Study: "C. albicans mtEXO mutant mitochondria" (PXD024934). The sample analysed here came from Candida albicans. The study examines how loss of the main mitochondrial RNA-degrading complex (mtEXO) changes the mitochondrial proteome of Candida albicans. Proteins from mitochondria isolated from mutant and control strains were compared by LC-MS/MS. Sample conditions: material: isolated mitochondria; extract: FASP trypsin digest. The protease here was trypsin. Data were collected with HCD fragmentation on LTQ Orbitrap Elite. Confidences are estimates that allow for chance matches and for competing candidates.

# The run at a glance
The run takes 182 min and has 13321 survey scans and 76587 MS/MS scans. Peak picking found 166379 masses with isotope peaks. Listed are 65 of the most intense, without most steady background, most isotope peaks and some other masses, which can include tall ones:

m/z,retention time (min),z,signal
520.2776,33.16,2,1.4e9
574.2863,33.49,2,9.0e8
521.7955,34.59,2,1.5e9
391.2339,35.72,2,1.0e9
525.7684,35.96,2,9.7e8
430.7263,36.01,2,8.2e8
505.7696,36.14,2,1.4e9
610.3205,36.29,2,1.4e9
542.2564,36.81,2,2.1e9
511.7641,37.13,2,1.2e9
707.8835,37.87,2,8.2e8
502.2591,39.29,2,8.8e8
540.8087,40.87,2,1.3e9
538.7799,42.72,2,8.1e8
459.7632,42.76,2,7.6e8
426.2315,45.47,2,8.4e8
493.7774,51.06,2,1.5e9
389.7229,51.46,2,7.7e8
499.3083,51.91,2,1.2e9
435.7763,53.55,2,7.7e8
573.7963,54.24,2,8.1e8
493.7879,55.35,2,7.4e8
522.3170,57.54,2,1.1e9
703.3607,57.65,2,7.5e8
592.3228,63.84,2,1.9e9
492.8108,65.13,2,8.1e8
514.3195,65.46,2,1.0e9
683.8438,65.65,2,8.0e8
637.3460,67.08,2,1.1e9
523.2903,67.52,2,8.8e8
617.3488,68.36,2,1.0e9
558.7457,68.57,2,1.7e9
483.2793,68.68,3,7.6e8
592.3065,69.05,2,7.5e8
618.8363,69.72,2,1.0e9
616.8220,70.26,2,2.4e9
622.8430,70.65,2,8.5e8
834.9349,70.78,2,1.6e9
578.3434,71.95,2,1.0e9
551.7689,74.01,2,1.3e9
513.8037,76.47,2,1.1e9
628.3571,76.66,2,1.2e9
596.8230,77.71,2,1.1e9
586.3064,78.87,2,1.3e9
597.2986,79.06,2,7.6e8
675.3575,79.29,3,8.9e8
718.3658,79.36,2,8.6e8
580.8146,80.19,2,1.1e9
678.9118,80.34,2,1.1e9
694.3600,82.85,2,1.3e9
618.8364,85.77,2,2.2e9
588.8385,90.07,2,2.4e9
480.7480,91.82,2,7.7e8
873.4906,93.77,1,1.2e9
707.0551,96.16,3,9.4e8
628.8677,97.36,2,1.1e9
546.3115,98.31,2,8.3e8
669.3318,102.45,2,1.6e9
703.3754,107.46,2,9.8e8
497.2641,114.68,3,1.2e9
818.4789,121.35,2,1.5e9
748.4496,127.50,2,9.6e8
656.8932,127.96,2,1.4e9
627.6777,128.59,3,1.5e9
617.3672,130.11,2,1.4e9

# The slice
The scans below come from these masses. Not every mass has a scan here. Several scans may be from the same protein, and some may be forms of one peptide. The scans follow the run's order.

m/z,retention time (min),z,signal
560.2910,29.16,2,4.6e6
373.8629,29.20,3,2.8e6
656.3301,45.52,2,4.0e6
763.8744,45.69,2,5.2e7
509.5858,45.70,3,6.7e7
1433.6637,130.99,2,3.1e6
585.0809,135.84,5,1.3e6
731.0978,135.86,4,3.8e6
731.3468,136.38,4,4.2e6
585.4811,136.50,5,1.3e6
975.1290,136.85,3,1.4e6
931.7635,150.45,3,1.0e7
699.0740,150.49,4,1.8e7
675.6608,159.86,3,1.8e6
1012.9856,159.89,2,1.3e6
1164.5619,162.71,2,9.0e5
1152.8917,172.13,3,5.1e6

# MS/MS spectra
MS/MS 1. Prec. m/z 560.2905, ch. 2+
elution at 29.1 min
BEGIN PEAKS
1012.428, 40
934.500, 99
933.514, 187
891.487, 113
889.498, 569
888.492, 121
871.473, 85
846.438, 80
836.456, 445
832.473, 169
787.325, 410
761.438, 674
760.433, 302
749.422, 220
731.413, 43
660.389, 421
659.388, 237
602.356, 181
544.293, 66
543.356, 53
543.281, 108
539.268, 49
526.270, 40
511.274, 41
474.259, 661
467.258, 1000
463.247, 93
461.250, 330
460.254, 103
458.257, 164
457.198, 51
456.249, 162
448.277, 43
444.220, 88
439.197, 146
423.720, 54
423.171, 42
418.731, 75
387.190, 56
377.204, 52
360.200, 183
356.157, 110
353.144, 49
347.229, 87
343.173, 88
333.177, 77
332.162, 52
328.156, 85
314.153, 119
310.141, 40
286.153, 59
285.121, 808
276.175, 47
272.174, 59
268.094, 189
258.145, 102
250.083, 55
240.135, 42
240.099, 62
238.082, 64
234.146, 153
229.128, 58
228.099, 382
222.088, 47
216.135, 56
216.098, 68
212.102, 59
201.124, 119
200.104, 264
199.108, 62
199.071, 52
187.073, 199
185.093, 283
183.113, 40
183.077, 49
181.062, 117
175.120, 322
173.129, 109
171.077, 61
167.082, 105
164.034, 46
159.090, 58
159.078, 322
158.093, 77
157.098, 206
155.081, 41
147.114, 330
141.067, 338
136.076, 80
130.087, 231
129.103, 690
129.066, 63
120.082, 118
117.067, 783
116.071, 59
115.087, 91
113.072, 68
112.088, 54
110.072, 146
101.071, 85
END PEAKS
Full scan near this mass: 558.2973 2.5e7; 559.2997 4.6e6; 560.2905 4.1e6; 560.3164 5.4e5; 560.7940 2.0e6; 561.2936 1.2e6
Peak identities:
mz,ion
147.114,y1 +K
377.204,y3 +TE
474.259,y4 +P
602.356,y5 +K
749.422,y6 +F
836.456,y7 +S
418.731,y7²⁺
933.514,y8 +P
467.258,y8²⁺
187.073,b2 +AD
129.103,y1-H2O
130.087,y1-NH3
258.145,y2-H2O
456.249,y4-H2O
731.413,y6-H2O
458.257,y8-H2O²⁺
353.144,b4-H2O
159.078,a2
314.153,internal PSF-H2O
332.162,internal PSF
120.082,F immonium
ID: ADPSFKPTEK (confident)

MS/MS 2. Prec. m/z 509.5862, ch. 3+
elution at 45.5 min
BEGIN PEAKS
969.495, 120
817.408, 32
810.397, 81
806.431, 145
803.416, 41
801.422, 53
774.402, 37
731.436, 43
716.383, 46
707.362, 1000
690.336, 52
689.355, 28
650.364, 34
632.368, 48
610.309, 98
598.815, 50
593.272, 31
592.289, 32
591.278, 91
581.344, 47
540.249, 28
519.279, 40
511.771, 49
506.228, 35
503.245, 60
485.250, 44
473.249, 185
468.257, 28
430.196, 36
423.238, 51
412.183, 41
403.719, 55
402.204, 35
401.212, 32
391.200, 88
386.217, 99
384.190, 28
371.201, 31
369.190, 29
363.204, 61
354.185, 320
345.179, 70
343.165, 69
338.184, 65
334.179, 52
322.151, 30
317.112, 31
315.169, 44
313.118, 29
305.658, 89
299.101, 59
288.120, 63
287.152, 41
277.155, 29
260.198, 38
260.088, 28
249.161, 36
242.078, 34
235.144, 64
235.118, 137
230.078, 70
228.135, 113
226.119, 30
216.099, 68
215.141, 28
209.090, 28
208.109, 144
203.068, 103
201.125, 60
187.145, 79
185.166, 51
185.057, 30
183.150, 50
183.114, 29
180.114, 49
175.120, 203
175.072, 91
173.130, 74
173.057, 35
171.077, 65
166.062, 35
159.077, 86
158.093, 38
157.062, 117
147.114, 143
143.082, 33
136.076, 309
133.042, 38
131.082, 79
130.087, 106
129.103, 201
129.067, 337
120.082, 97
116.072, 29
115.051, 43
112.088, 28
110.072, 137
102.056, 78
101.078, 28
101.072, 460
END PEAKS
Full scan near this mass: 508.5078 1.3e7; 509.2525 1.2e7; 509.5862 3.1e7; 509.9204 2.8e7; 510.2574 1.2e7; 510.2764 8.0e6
Peak identities:
mz,ion
175.120,y1 +R
386.217,y3 +PN
473.249,y4 +S
610.309,y5 +H
305.658,y5²⁺
707.362,y6 +P
354.185,y6²⁺
806.431,y7 +V
403.719,y7²⁺
969.495,y8 +Y
485.250,y8²⁺
598.815,y11²⁺ +GGL
129.067,b2 +GA
216.099,b3 +S
158.093,y1-NH3
369.190,y3-NH3
689.355,y6-H2O
690.336,y6-NH3
345.179,y6-H2O²⁺
313.118,b4-H2O
540.249,b7-H2O
101.072,a2
115.051,internal GG
173.057,internal DG
175.072,internal SD-CO
185.057,internal SD-H2O
203.068,internal SD
228.135,internal GGL
230.078,internal DGG
235.118,internal PH
242.078,internal SDG-H2O
249.161,internal LY-CO
260.088,internal SDG
277.155,internal LY
317.112,internal SDGG
322.151,internal PHS
334.179,internal GLY
343.165,internal DGGL
391.200,internal GGLY
110.072,H immonium
112.088,R-NH3 immonium
136.076,Y immonium
ID: GASDGGLYVPHSPNR (confident)
Looks chimeric with: TGEVLSDGIK (2+, m/z 509.78): y1 147.114, b2 159.077, y2 260.198, b3 288.120, y5 519.279, y6 632.368, y7 731.436

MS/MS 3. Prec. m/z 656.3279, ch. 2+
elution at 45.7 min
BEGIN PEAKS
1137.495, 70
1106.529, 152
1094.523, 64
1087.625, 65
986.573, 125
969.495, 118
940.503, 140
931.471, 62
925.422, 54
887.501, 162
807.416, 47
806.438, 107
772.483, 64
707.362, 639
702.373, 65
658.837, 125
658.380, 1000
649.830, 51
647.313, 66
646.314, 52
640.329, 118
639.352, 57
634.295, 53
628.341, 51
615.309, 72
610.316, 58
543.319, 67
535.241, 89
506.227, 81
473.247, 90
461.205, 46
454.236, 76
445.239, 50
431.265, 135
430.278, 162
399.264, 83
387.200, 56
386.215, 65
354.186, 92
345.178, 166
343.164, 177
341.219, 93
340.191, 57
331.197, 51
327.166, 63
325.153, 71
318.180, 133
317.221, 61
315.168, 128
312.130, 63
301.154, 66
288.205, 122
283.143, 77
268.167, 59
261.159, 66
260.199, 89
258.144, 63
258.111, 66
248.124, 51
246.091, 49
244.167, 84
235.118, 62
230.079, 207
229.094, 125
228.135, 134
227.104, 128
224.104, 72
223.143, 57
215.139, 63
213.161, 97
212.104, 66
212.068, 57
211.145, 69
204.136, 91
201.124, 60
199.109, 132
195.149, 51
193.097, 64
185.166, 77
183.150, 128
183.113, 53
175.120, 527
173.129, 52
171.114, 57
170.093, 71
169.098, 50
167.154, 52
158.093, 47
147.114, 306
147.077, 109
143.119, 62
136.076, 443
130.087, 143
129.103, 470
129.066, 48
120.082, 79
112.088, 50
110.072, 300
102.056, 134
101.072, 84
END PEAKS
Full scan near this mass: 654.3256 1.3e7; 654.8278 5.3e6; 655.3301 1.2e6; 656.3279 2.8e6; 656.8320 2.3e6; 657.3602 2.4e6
Relative to scan 2, the neutral mass is about 215.10 Da lighter. Shared peaks include that scan's y1, y3, y4, y5, y6, y6²⁺, y7 and y8.
Peak identities:
mz,ion
175.120,y1 +R
386.215,y3 +PN
473.247,y4 +S
610.316,y5 +H
707.362,y6 +P
354.186,y6²⁺
806.438,y7 +V
969.495,y8 +Y
230.079,b3 +DGG
343.164,b4 +L
506.227,b5 +Y
158.093,y1-NH3
345.178,y6-H2O²⁺
212.068,b3-H2O
325.153,b4-H2O
315.168,a4
228.135,internal GGL
110.072,H immonium
112.088,R-NH3 immonium
136.076,Y immonium
ID: DGGLYVPHSPNR (confident)

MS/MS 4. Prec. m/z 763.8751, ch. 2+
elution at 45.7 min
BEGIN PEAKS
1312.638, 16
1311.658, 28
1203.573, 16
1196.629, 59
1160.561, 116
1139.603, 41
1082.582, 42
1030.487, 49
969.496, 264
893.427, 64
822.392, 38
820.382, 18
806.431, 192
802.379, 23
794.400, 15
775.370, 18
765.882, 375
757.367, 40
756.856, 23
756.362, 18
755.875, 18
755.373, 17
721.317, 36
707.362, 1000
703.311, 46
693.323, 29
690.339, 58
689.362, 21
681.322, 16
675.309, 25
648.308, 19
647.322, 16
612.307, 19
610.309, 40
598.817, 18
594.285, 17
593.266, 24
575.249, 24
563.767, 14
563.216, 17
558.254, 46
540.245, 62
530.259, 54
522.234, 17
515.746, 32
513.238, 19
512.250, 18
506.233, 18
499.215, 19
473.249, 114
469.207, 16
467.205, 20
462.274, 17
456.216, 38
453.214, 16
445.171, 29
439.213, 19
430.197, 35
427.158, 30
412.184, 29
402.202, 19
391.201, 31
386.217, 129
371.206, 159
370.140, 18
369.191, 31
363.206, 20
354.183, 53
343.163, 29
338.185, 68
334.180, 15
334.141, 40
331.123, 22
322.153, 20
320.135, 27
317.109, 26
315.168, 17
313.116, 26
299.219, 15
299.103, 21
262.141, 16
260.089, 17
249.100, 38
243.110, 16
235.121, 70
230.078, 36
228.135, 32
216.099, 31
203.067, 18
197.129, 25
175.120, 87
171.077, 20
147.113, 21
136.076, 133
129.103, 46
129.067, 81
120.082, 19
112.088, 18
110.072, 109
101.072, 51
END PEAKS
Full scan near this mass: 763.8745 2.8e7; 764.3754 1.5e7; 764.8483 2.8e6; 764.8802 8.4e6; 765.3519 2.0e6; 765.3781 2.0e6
Same neutral mass as scan 2, in a different charge state and at about the same time. The peaks in common include scan 2's y1, y3, y4, y5, y6, y7, y8 and y11²⁺.
Peak identities:
mz,ion
175.120,y1 +R
386.217,y3 +PN
473.249,y4 +S
610.309,y5 +H
707.362,y6 +P
806.431,y7 +V
969.496,y8 +Y
1082.582,y9 +L
1139.603,y10 +G
1196.629,y11 +G
598.817,y11²⁺
1311.658,y12 +D
129.067,b2 +GA
216.099,b3 +S
331.123,b4 +D
445.171,b6 +GG
558.254,b7 +L
721.317,b8 +Y
820.382,b9 +V
369.191,y3-NH3
690.339,y6-NH3
647.322,y12-H2O²⁺
313.116,b4-H2O
370.140,b5-H2O
427.158,b6-H2O
540.245,b7-H2O
703.311,b8-H2O
802.379,b9-H2O
101.072,a2
530.259,a7
693.323,a8
197.129,internal VP
203.067,internal SD
228.135,internal GGL
230.078,internal DGG
235.121,internal PH
260.089,internal SDG
317.109,internal SDGG
322.153,internal PHS
334.180,internal GLY
343.163,internal DGGL
391.201,internal GGLY
110.072,H immonium
112.088,R-NH3 immonium
136.076,Y immonium
ID: GASDGGLYVPHSPNR (confident)

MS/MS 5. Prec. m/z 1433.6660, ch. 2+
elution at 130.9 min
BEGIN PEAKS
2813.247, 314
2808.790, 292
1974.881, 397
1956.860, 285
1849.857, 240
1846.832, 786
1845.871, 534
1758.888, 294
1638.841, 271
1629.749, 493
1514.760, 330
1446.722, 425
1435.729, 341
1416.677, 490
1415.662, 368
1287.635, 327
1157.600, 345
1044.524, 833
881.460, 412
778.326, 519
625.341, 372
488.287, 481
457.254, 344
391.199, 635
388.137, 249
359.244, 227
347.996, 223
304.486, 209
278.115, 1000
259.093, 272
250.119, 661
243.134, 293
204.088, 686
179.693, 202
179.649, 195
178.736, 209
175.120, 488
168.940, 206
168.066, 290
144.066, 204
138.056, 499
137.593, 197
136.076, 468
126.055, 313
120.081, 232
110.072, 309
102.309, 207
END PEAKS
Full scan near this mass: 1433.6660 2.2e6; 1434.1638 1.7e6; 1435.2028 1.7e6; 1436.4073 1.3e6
Peak identities:
mz,ion
175.120,y1 +R
359.244,y3 +AI
488.287,y4 +E
625.341,y5 +H
881.460,y8 +ANA
1044.524,y9 +Y
1157.600,y10 +I
1514.760,y13 +VEE
1845.871,y16 +SED
1974.881,y17 +E
278.115,b2 +NY
391.199,b3 +I
778.326,b6 +EEE
250.119,a2
243.134,internal IE
259.093,internal EE
388.137,internal EEE
110.072,H immonium
136.076,Y immonium
ID: NYIEEEIESEDVEEIYANAHEAIR isolated at M+1 (confident)

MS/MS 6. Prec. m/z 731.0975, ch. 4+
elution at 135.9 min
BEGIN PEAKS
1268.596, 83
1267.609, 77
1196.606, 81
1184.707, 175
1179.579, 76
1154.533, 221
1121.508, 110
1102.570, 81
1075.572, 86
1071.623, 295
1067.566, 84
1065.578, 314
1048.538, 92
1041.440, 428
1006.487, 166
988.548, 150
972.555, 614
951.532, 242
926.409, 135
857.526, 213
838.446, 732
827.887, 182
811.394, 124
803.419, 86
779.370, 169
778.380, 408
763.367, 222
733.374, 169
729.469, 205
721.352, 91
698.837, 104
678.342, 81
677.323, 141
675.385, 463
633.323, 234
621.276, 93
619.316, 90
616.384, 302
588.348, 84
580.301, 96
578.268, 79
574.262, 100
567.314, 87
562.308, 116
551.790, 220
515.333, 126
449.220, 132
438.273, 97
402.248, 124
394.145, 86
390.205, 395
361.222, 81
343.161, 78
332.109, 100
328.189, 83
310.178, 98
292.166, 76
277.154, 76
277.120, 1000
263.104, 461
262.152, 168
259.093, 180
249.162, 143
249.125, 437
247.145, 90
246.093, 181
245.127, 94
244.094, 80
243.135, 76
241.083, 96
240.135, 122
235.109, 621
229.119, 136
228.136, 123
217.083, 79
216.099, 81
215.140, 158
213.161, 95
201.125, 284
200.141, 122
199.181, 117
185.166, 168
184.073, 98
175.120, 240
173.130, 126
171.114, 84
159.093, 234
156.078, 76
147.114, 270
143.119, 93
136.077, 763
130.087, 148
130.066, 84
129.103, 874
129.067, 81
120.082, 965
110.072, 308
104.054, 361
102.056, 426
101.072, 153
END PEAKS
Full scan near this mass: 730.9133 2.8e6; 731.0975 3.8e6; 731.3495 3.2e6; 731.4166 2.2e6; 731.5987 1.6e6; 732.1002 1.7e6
Peak identities:
mz,ion
147.114,y1 +K
310.178,y2 +Y
438.273,y3 +K
567.314,y4 +E
811.394,y6 +DE
926.409,y7 +D
1041.440,y8 +D
1154.533,y9 +L
1267.609,y10 +L
292.166,b2 +KY
803.419,b7
1102.570,b10 +VAE
551.790,b10²⁺
633.323,b11²⁺ +Y
698.837,b12²⁺ +M
763.367,b13²⁺ +E
827.887,b14²⁺ +E
129.103,y1-H2O
130.087,y1-NH3
678.342,y5-H2O
102.056,E immonium
104.054,M immonium
110.072,H immonium
120.082,F immonium
136.077,Y immonium
ID: KYIFGGHVAEYMEELLDDDEEKYK (confident)
Looks chimeric with: FELVDQLTLGGLR (2+, m/z 730.91): y1 175.120, b2 277.120, b3 390.205, y4 402.248, y5 515.333, y6 616.384, y7 729.469, y8 857.526, y9 972.555, y10 1071.623, y11 1184.707

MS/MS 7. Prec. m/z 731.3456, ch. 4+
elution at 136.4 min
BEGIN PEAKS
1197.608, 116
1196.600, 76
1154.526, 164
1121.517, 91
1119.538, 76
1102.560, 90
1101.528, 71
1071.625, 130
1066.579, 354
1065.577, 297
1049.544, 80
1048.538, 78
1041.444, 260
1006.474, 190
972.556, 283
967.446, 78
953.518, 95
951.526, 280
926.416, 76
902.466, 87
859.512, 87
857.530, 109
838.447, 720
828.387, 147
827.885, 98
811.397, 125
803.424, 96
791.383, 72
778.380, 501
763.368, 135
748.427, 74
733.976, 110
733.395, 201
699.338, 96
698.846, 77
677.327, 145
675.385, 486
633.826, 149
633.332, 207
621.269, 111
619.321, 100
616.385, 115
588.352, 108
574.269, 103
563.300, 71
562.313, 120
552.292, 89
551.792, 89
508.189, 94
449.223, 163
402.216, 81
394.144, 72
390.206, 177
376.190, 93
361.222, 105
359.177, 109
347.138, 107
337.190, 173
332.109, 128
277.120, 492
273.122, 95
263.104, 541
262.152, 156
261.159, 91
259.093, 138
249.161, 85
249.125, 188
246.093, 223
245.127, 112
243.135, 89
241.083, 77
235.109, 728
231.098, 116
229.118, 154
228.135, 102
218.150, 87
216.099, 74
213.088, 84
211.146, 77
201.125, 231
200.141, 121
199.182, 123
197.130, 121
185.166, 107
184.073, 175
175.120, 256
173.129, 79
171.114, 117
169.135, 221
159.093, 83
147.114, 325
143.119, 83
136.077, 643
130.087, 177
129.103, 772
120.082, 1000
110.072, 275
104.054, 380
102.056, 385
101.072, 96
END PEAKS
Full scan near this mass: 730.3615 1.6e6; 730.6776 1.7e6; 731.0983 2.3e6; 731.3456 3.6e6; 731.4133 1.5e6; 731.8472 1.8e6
Peak identities:
mz,ion
147.114,y1 +K
811.397,y6
926.416,y7 +D
1041.444,y8 +D
1154.526,y9 +L
803.424,b7
402.216,b7²⁺
1102.560,b10 +VAE
551.792,b10²⁺
633.332,b11²⁺ +Y
698.846,b12²⁺ +M
763.368,b13²⁺ +E
827.885,b14²⁺ +E
129.103,y1-H2O
130.087,y1-NH3
102.056,E immonium
104.054,M immonium
110.072,H immonium
120.082,F immonium
136.077,Y immonium
552.292,b10²⁺ isotope
828.387,b14²⁺ isotope
ID: KYIFGGHVAEYMEELLDDDEEKYK isolated at M+1 (fairly confident)

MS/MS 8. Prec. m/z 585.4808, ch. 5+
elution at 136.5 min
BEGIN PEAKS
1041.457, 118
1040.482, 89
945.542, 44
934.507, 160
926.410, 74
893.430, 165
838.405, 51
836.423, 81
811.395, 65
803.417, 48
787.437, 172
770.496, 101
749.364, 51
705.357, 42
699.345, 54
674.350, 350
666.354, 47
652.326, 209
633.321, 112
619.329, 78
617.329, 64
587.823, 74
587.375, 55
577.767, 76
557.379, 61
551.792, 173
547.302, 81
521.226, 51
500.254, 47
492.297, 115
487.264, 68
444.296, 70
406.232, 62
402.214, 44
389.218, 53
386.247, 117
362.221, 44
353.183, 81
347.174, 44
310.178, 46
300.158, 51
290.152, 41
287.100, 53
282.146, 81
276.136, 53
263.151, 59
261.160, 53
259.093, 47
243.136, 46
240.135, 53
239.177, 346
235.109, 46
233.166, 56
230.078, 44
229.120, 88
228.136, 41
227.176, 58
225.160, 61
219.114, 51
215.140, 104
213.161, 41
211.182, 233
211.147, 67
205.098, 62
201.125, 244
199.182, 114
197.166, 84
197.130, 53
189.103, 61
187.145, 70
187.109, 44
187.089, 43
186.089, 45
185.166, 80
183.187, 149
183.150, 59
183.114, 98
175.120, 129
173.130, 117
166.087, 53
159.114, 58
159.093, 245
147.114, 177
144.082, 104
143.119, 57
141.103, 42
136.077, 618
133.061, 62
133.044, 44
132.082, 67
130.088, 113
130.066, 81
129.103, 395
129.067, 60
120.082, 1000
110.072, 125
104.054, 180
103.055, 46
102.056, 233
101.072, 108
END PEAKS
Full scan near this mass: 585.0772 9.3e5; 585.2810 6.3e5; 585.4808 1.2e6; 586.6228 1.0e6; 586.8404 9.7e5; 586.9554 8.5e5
Peak identities:
mz,ion
147.114,y1 +K
310.178,y2 +Y
811.395,y6
926.410,y7 +D
1041.457,y8 +D
521.226,y8²⁺
577.767,y9²⁺ +L
666.354,b6
803.417,b7 +H
402.214,b7²⁺
487.264,b9²⁺ +VA
551.792,b10²⁺ +E
633.321,b11²⁺ +Y
129.103,y1-H2O
130.088,y1-NH3
282.146,internal VAE-H2O
300.158,internal VAE
102.056,E immonium
104.054,M immonium
110.072,H immonium
120.082,F immonium
136.077,Y immonium
ID: KYIFGGHVAEYMEELLDDDEEKYK isolated at M+2 (fairly confident)

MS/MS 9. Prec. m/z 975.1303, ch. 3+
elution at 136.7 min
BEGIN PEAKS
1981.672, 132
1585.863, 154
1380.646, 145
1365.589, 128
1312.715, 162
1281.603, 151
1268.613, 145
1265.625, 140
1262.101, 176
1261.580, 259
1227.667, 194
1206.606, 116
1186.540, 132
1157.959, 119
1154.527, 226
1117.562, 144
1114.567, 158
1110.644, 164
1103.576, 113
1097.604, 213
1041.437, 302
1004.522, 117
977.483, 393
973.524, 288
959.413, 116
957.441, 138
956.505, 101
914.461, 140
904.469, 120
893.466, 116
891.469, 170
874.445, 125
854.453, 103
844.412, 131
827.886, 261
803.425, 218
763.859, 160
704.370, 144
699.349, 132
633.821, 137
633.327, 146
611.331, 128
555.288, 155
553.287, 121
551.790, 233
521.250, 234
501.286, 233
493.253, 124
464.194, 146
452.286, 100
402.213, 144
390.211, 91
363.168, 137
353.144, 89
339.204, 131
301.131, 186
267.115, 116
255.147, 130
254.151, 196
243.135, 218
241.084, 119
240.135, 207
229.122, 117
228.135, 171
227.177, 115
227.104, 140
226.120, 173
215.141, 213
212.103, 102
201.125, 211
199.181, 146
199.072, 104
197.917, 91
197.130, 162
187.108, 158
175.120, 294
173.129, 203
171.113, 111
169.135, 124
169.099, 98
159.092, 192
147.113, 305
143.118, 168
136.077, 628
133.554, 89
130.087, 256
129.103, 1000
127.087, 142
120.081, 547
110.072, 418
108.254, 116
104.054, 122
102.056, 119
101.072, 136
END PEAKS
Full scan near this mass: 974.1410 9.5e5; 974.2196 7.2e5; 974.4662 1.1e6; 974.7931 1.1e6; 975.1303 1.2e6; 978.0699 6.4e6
Peak identities:
mz,ion
147.113,y1 +K
1041.437,y8
1154.527,y9 +L
803.425,b7
402.213,b7²⁺
973.524,b9 +VA
551.790,b10²⁺ +E
1265.625,b11 +Y
633.327,b11²⁺
827.886,b14²⁺ +MEE
129.103,y1-H2O
130.087,y1-NH3
956.505,b9-NH3
102.056,E immonium
104.054,M immonium
110.072,H immonium
120.081,F immonium
136.077,Y immonium
ID: KYIFGGHVAEYMEELLDDDEEKYK isolated at M+2 (fairly confident)

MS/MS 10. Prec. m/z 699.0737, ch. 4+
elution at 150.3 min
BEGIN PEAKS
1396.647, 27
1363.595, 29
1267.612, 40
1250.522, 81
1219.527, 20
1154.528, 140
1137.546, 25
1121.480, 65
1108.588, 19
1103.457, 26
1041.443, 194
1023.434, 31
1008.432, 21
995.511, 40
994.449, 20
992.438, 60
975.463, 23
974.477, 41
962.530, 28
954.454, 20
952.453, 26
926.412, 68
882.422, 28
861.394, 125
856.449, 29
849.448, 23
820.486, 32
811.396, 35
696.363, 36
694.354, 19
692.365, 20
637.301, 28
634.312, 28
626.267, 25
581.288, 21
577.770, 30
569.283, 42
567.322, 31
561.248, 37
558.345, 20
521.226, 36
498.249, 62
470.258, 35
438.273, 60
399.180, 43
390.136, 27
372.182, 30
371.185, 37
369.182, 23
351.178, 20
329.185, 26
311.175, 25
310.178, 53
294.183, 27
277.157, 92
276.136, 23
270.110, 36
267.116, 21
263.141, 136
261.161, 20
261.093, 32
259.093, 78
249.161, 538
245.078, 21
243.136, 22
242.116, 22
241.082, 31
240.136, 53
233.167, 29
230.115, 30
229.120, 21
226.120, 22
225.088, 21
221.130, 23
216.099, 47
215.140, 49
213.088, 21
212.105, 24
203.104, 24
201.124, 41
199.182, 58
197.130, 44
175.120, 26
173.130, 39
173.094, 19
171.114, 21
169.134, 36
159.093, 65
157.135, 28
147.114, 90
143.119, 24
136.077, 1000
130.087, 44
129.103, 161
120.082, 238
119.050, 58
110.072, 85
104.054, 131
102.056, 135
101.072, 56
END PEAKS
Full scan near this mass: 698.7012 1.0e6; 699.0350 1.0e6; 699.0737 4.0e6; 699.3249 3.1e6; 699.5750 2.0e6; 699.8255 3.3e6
Compared with scan 6, this peptide measures about 128.10 Da lighter. The peaks in common include that scan's y2, y3, y4, y6, y7, y8, y9 and y10. Shifted by that mass, divided by the ion's charge: that scan's b10 to 974.477 (b9 here), b11²⁺ to 569.283 (b10²⁺ here).
Peak identities:
mz,ion
147.114,y1 +K
310.178,y2 +Y
438.273,y3 +K
567.322,y4 +E
696.363,y5 +E
811.396,y6 +D
926.412,y7 +D
1041.443,y8 +D
521.226,y8²⁺
1154.528,y9 +L
577.770,y9²⁺
1267.612,y10 +L
634.312,y10²⁺
1396.647,y11 +E
277.157,b2 +YI
974.477,b9
1137.546,b10 +Y
569.283,b10²⁺
129.103,y1-H2O
130.087,y1-NH3
1023.434,y8-H2O
249.161,a2
143.119,internal VA-CO
171.114,internal VA
201.124,internal LD-CO
215.140,internal EL-CO
229.120,internal LD
233.167,internal IF-CO
241.082,internal EE-H2O
243.136,internal EL
245.078,internal DE
259.093,internal EE
261.093,internal ME
261.161,internal IF
351.178,internal GGHV
390.136,internal MEE
399.180,internal FGGH
102.056,E immonium
104.054,M immonium
110.072,H immonium
120.082,F immonium
136.077,Y immonium
ID: YIFGGHVAEYMEELLDDDEEKYK (confident)

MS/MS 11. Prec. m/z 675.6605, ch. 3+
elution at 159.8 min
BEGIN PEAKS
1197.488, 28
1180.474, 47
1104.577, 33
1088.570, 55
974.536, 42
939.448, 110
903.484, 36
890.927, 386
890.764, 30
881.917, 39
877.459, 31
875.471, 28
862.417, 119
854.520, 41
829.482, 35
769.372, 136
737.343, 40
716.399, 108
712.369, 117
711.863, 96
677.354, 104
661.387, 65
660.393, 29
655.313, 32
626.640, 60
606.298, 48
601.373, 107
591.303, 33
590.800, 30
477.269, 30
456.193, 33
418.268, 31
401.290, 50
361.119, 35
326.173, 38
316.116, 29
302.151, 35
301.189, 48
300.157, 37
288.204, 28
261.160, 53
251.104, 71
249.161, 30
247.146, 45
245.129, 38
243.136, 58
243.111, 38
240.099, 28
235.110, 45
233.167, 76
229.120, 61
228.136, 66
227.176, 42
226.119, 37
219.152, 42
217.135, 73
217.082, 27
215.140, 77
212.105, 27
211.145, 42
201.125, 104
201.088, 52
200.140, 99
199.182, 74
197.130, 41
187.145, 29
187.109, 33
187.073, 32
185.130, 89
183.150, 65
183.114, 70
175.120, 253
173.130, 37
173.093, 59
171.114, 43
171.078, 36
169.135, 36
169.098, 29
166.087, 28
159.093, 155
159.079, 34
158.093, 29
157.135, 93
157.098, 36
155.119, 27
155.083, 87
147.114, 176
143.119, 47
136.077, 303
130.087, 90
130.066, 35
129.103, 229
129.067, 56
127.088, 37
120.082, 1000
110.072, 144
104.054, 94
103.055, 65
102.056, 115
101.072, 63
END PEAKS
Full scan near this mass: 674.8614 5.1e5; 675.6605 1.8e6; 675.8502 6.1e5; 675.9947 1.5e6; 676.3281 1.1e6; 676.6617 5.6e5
Peak identities:
mz,ion
175.120,y1 +R
288.204,y2 +L
401.290,y3 +L
601.373,y5 +AE
301.189,y5²⁺
716.399,y6 +D
829.482,y7 +L
590.800,y10²⁺ +AE(na)E
655.313,y11²⁺ +E
711.863,y12²⁺ +I
769.372,y13²⁺ +D
862.417,y14²⁺ +W
890.927,y15²⁺ +G
939.448,y16²⁺ +P
626.640,y16³⁺
245.129,b2 +FP
302.151,b3 +G
158.093,y1-NH3
881.917,y15-H2O²⁺
217.135,a2
300.157,internal LDA
316.116,internal DAE
456.193,internal PGWD
102.056,E immonium
120.082,F immonium
159.093,W immonium
591.303,y10²⁺ isotope
712.369,y12²⁺ isotope
ID: FPGWDIEAEELDAELLR and a sodium ion in place of a proton (+21.982 Da), position not fixed by the fragments (fairly confident)

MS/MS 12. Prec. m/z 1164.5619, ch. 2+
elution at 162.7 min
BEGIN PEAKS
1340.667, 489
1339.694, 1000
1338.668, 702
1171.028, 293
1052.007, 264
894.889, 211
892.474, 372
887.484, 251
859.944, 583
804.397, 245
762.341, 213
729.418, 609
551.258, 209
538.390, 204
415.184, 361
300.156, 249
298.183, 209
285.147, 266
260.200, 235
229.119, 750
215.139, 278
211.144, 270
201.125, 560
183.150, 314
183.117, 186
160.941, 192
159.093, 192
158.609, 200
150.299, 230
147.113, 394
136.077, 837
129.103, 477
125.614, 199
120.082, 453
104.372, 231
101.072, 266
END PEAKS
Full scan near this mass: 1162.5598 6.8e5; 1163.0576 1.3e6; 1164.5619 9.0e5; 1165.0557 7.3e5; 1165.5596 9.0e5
Peak identities: none made
ID: not identified

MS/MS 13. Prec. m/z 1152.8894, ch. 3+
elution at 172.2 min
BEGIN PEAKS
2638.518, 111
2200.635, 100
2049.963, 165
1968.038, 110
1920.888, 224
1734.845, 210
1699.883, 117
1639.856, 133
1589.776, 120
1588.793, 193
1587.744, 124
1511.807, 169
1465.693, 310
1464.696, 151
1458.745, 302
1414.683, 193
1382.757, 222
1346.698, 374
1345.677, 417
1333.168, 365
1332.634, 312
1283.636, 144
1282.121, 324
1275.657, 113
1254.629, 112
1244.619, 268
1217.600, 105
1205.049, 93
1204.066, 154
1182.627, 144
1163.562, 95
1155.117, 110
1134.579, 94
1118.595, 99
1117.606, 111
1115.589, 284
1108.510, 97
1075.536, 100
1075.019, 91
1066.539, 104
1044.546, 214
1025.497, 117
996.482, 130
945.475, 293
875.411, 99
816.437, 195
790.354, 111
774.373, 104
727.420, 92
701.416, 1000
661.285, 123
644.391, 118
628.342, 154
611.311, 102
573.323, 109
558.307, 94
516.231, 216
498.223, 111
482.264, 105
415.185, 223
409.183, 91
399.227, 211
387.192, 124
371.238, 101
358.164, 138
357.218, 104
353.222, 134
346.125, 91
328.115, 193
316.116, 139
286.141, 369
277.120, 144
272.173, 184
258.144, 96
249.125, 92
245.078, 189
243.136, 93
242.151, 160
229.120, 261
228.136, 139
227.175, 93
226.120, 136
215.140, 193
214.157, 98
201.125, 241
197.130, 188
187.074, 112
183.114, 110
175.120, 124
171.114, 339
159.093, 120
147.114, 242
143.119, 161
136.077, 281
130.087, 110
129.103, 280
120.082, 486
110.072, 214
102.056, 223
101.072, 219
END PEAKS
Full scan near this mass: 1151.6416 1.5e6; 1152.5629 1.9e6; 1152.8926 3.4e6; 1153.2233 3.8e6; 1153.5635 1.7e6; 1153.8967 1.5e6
Peak identities:
mz,ion
147.114,y1 +K
644.391,y5
701.416,y6 +G
816.437,y7 +D
945.475,y8 +E
1044.546,y9 +V
1115.589,y10 +A
558.307,y10²⁺
1244.619,y11 +E
1345.677,y12 +T
1458.745,y13 +L
1734.845,y15 +FE
2049.963,y18 +EGE
1025.497,y18²⁺
1075.019,y19²⁺ +V
1204.066,y21²⁺ +EE
1282.121,y23²⁺ +GV
1332.634,y24²⁺ +T
1464.696,y26²⁺ +TY
171.114,b2 +LG
399.227,b4 +LD
129.103,y1-H2O
130.087,y1-NH3
611.311,b6-H2O
774.373,b7-H2O
875.411,b8-H2O
143.119,a2
258.144,internal TGV
286.141,internal GLD
316.116,internal EGE
328.115,internal DET-H2O
346.125,internal DET
358.164,internal LDE
415.185,internal GLDE
102.056,E immonium
120.082,F immonium
136.077,Y immonium
ID: LGLDETYTGVEEVEGEFELTEAVEDGPRPFK isolated at M+1 (confident)

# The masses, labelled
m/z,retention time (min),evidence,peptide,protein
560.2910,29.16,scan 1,ADPSFKPTEK,RPL5
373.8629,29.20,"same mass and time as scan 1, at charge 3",ADPSFKPTEK,RPL5
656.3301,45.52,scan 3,DGGLYVPHSPNR,RPL5
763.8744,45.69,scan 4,GASDGGLYVPHSPNR,RPL5
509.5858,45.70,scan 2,GASDGGLYVPHSPNR,RPL5
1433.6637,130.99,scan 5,NYIEEEIESEDVEEIYANAHEAIR isolated at M+1,RPL5
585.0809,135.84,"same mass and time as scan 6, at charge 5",KYIFGGHVAEYMEELLDDDEEKYK,RPL5
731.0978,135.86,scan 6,KYIFGGHVAEYMEELLDDDEEKYK,RPL5
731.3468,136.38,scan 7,KYIFGGHVAEYMEELLDDDEEKYK isolated at M+1,RPL5
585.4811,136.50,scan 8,KYIFGGHVAEYMEELLDDDEEKYK isolated at M+2,RPL5
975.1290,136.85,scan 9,KYIFGGHVAEYMEELLDDDEEKYK isolated at M+2,RPL5
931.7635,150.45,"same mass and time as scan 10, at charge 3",YIFGGHVAEYMEELLDDDEEKYK,RPL5
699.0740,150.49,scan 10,YIFGGHVAEYMEELLDDDEEKYK,RPL5
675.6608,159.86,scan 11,"FPGWDIEAEELDAELLR and a sodium ion in place of a proton (+21.982 Da), position not fixed by the fragments",RPL5
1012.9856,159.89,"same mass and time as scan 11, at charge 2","FPGWDIEAEELDAELLR plus a sodium ion in place of a proton (+21.982 Da), site not determined",RPL5
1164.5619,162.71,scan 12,unknown,-
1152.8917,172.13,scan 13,LGLDETYTGVEEVEGEFELTEAVEDGPRPFK isolated at M+1,RPL5

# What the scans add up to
- Scans 1, 2, 3, 4, 5, 6, 7, 8, 9, 10, 11 and 13: 8 peptides of Large ribosomal subunit protein uL18 (RPL5, Q5AGZ7). These scans cover residues 113-143, 165-220 and 225-258 of its 298 residues.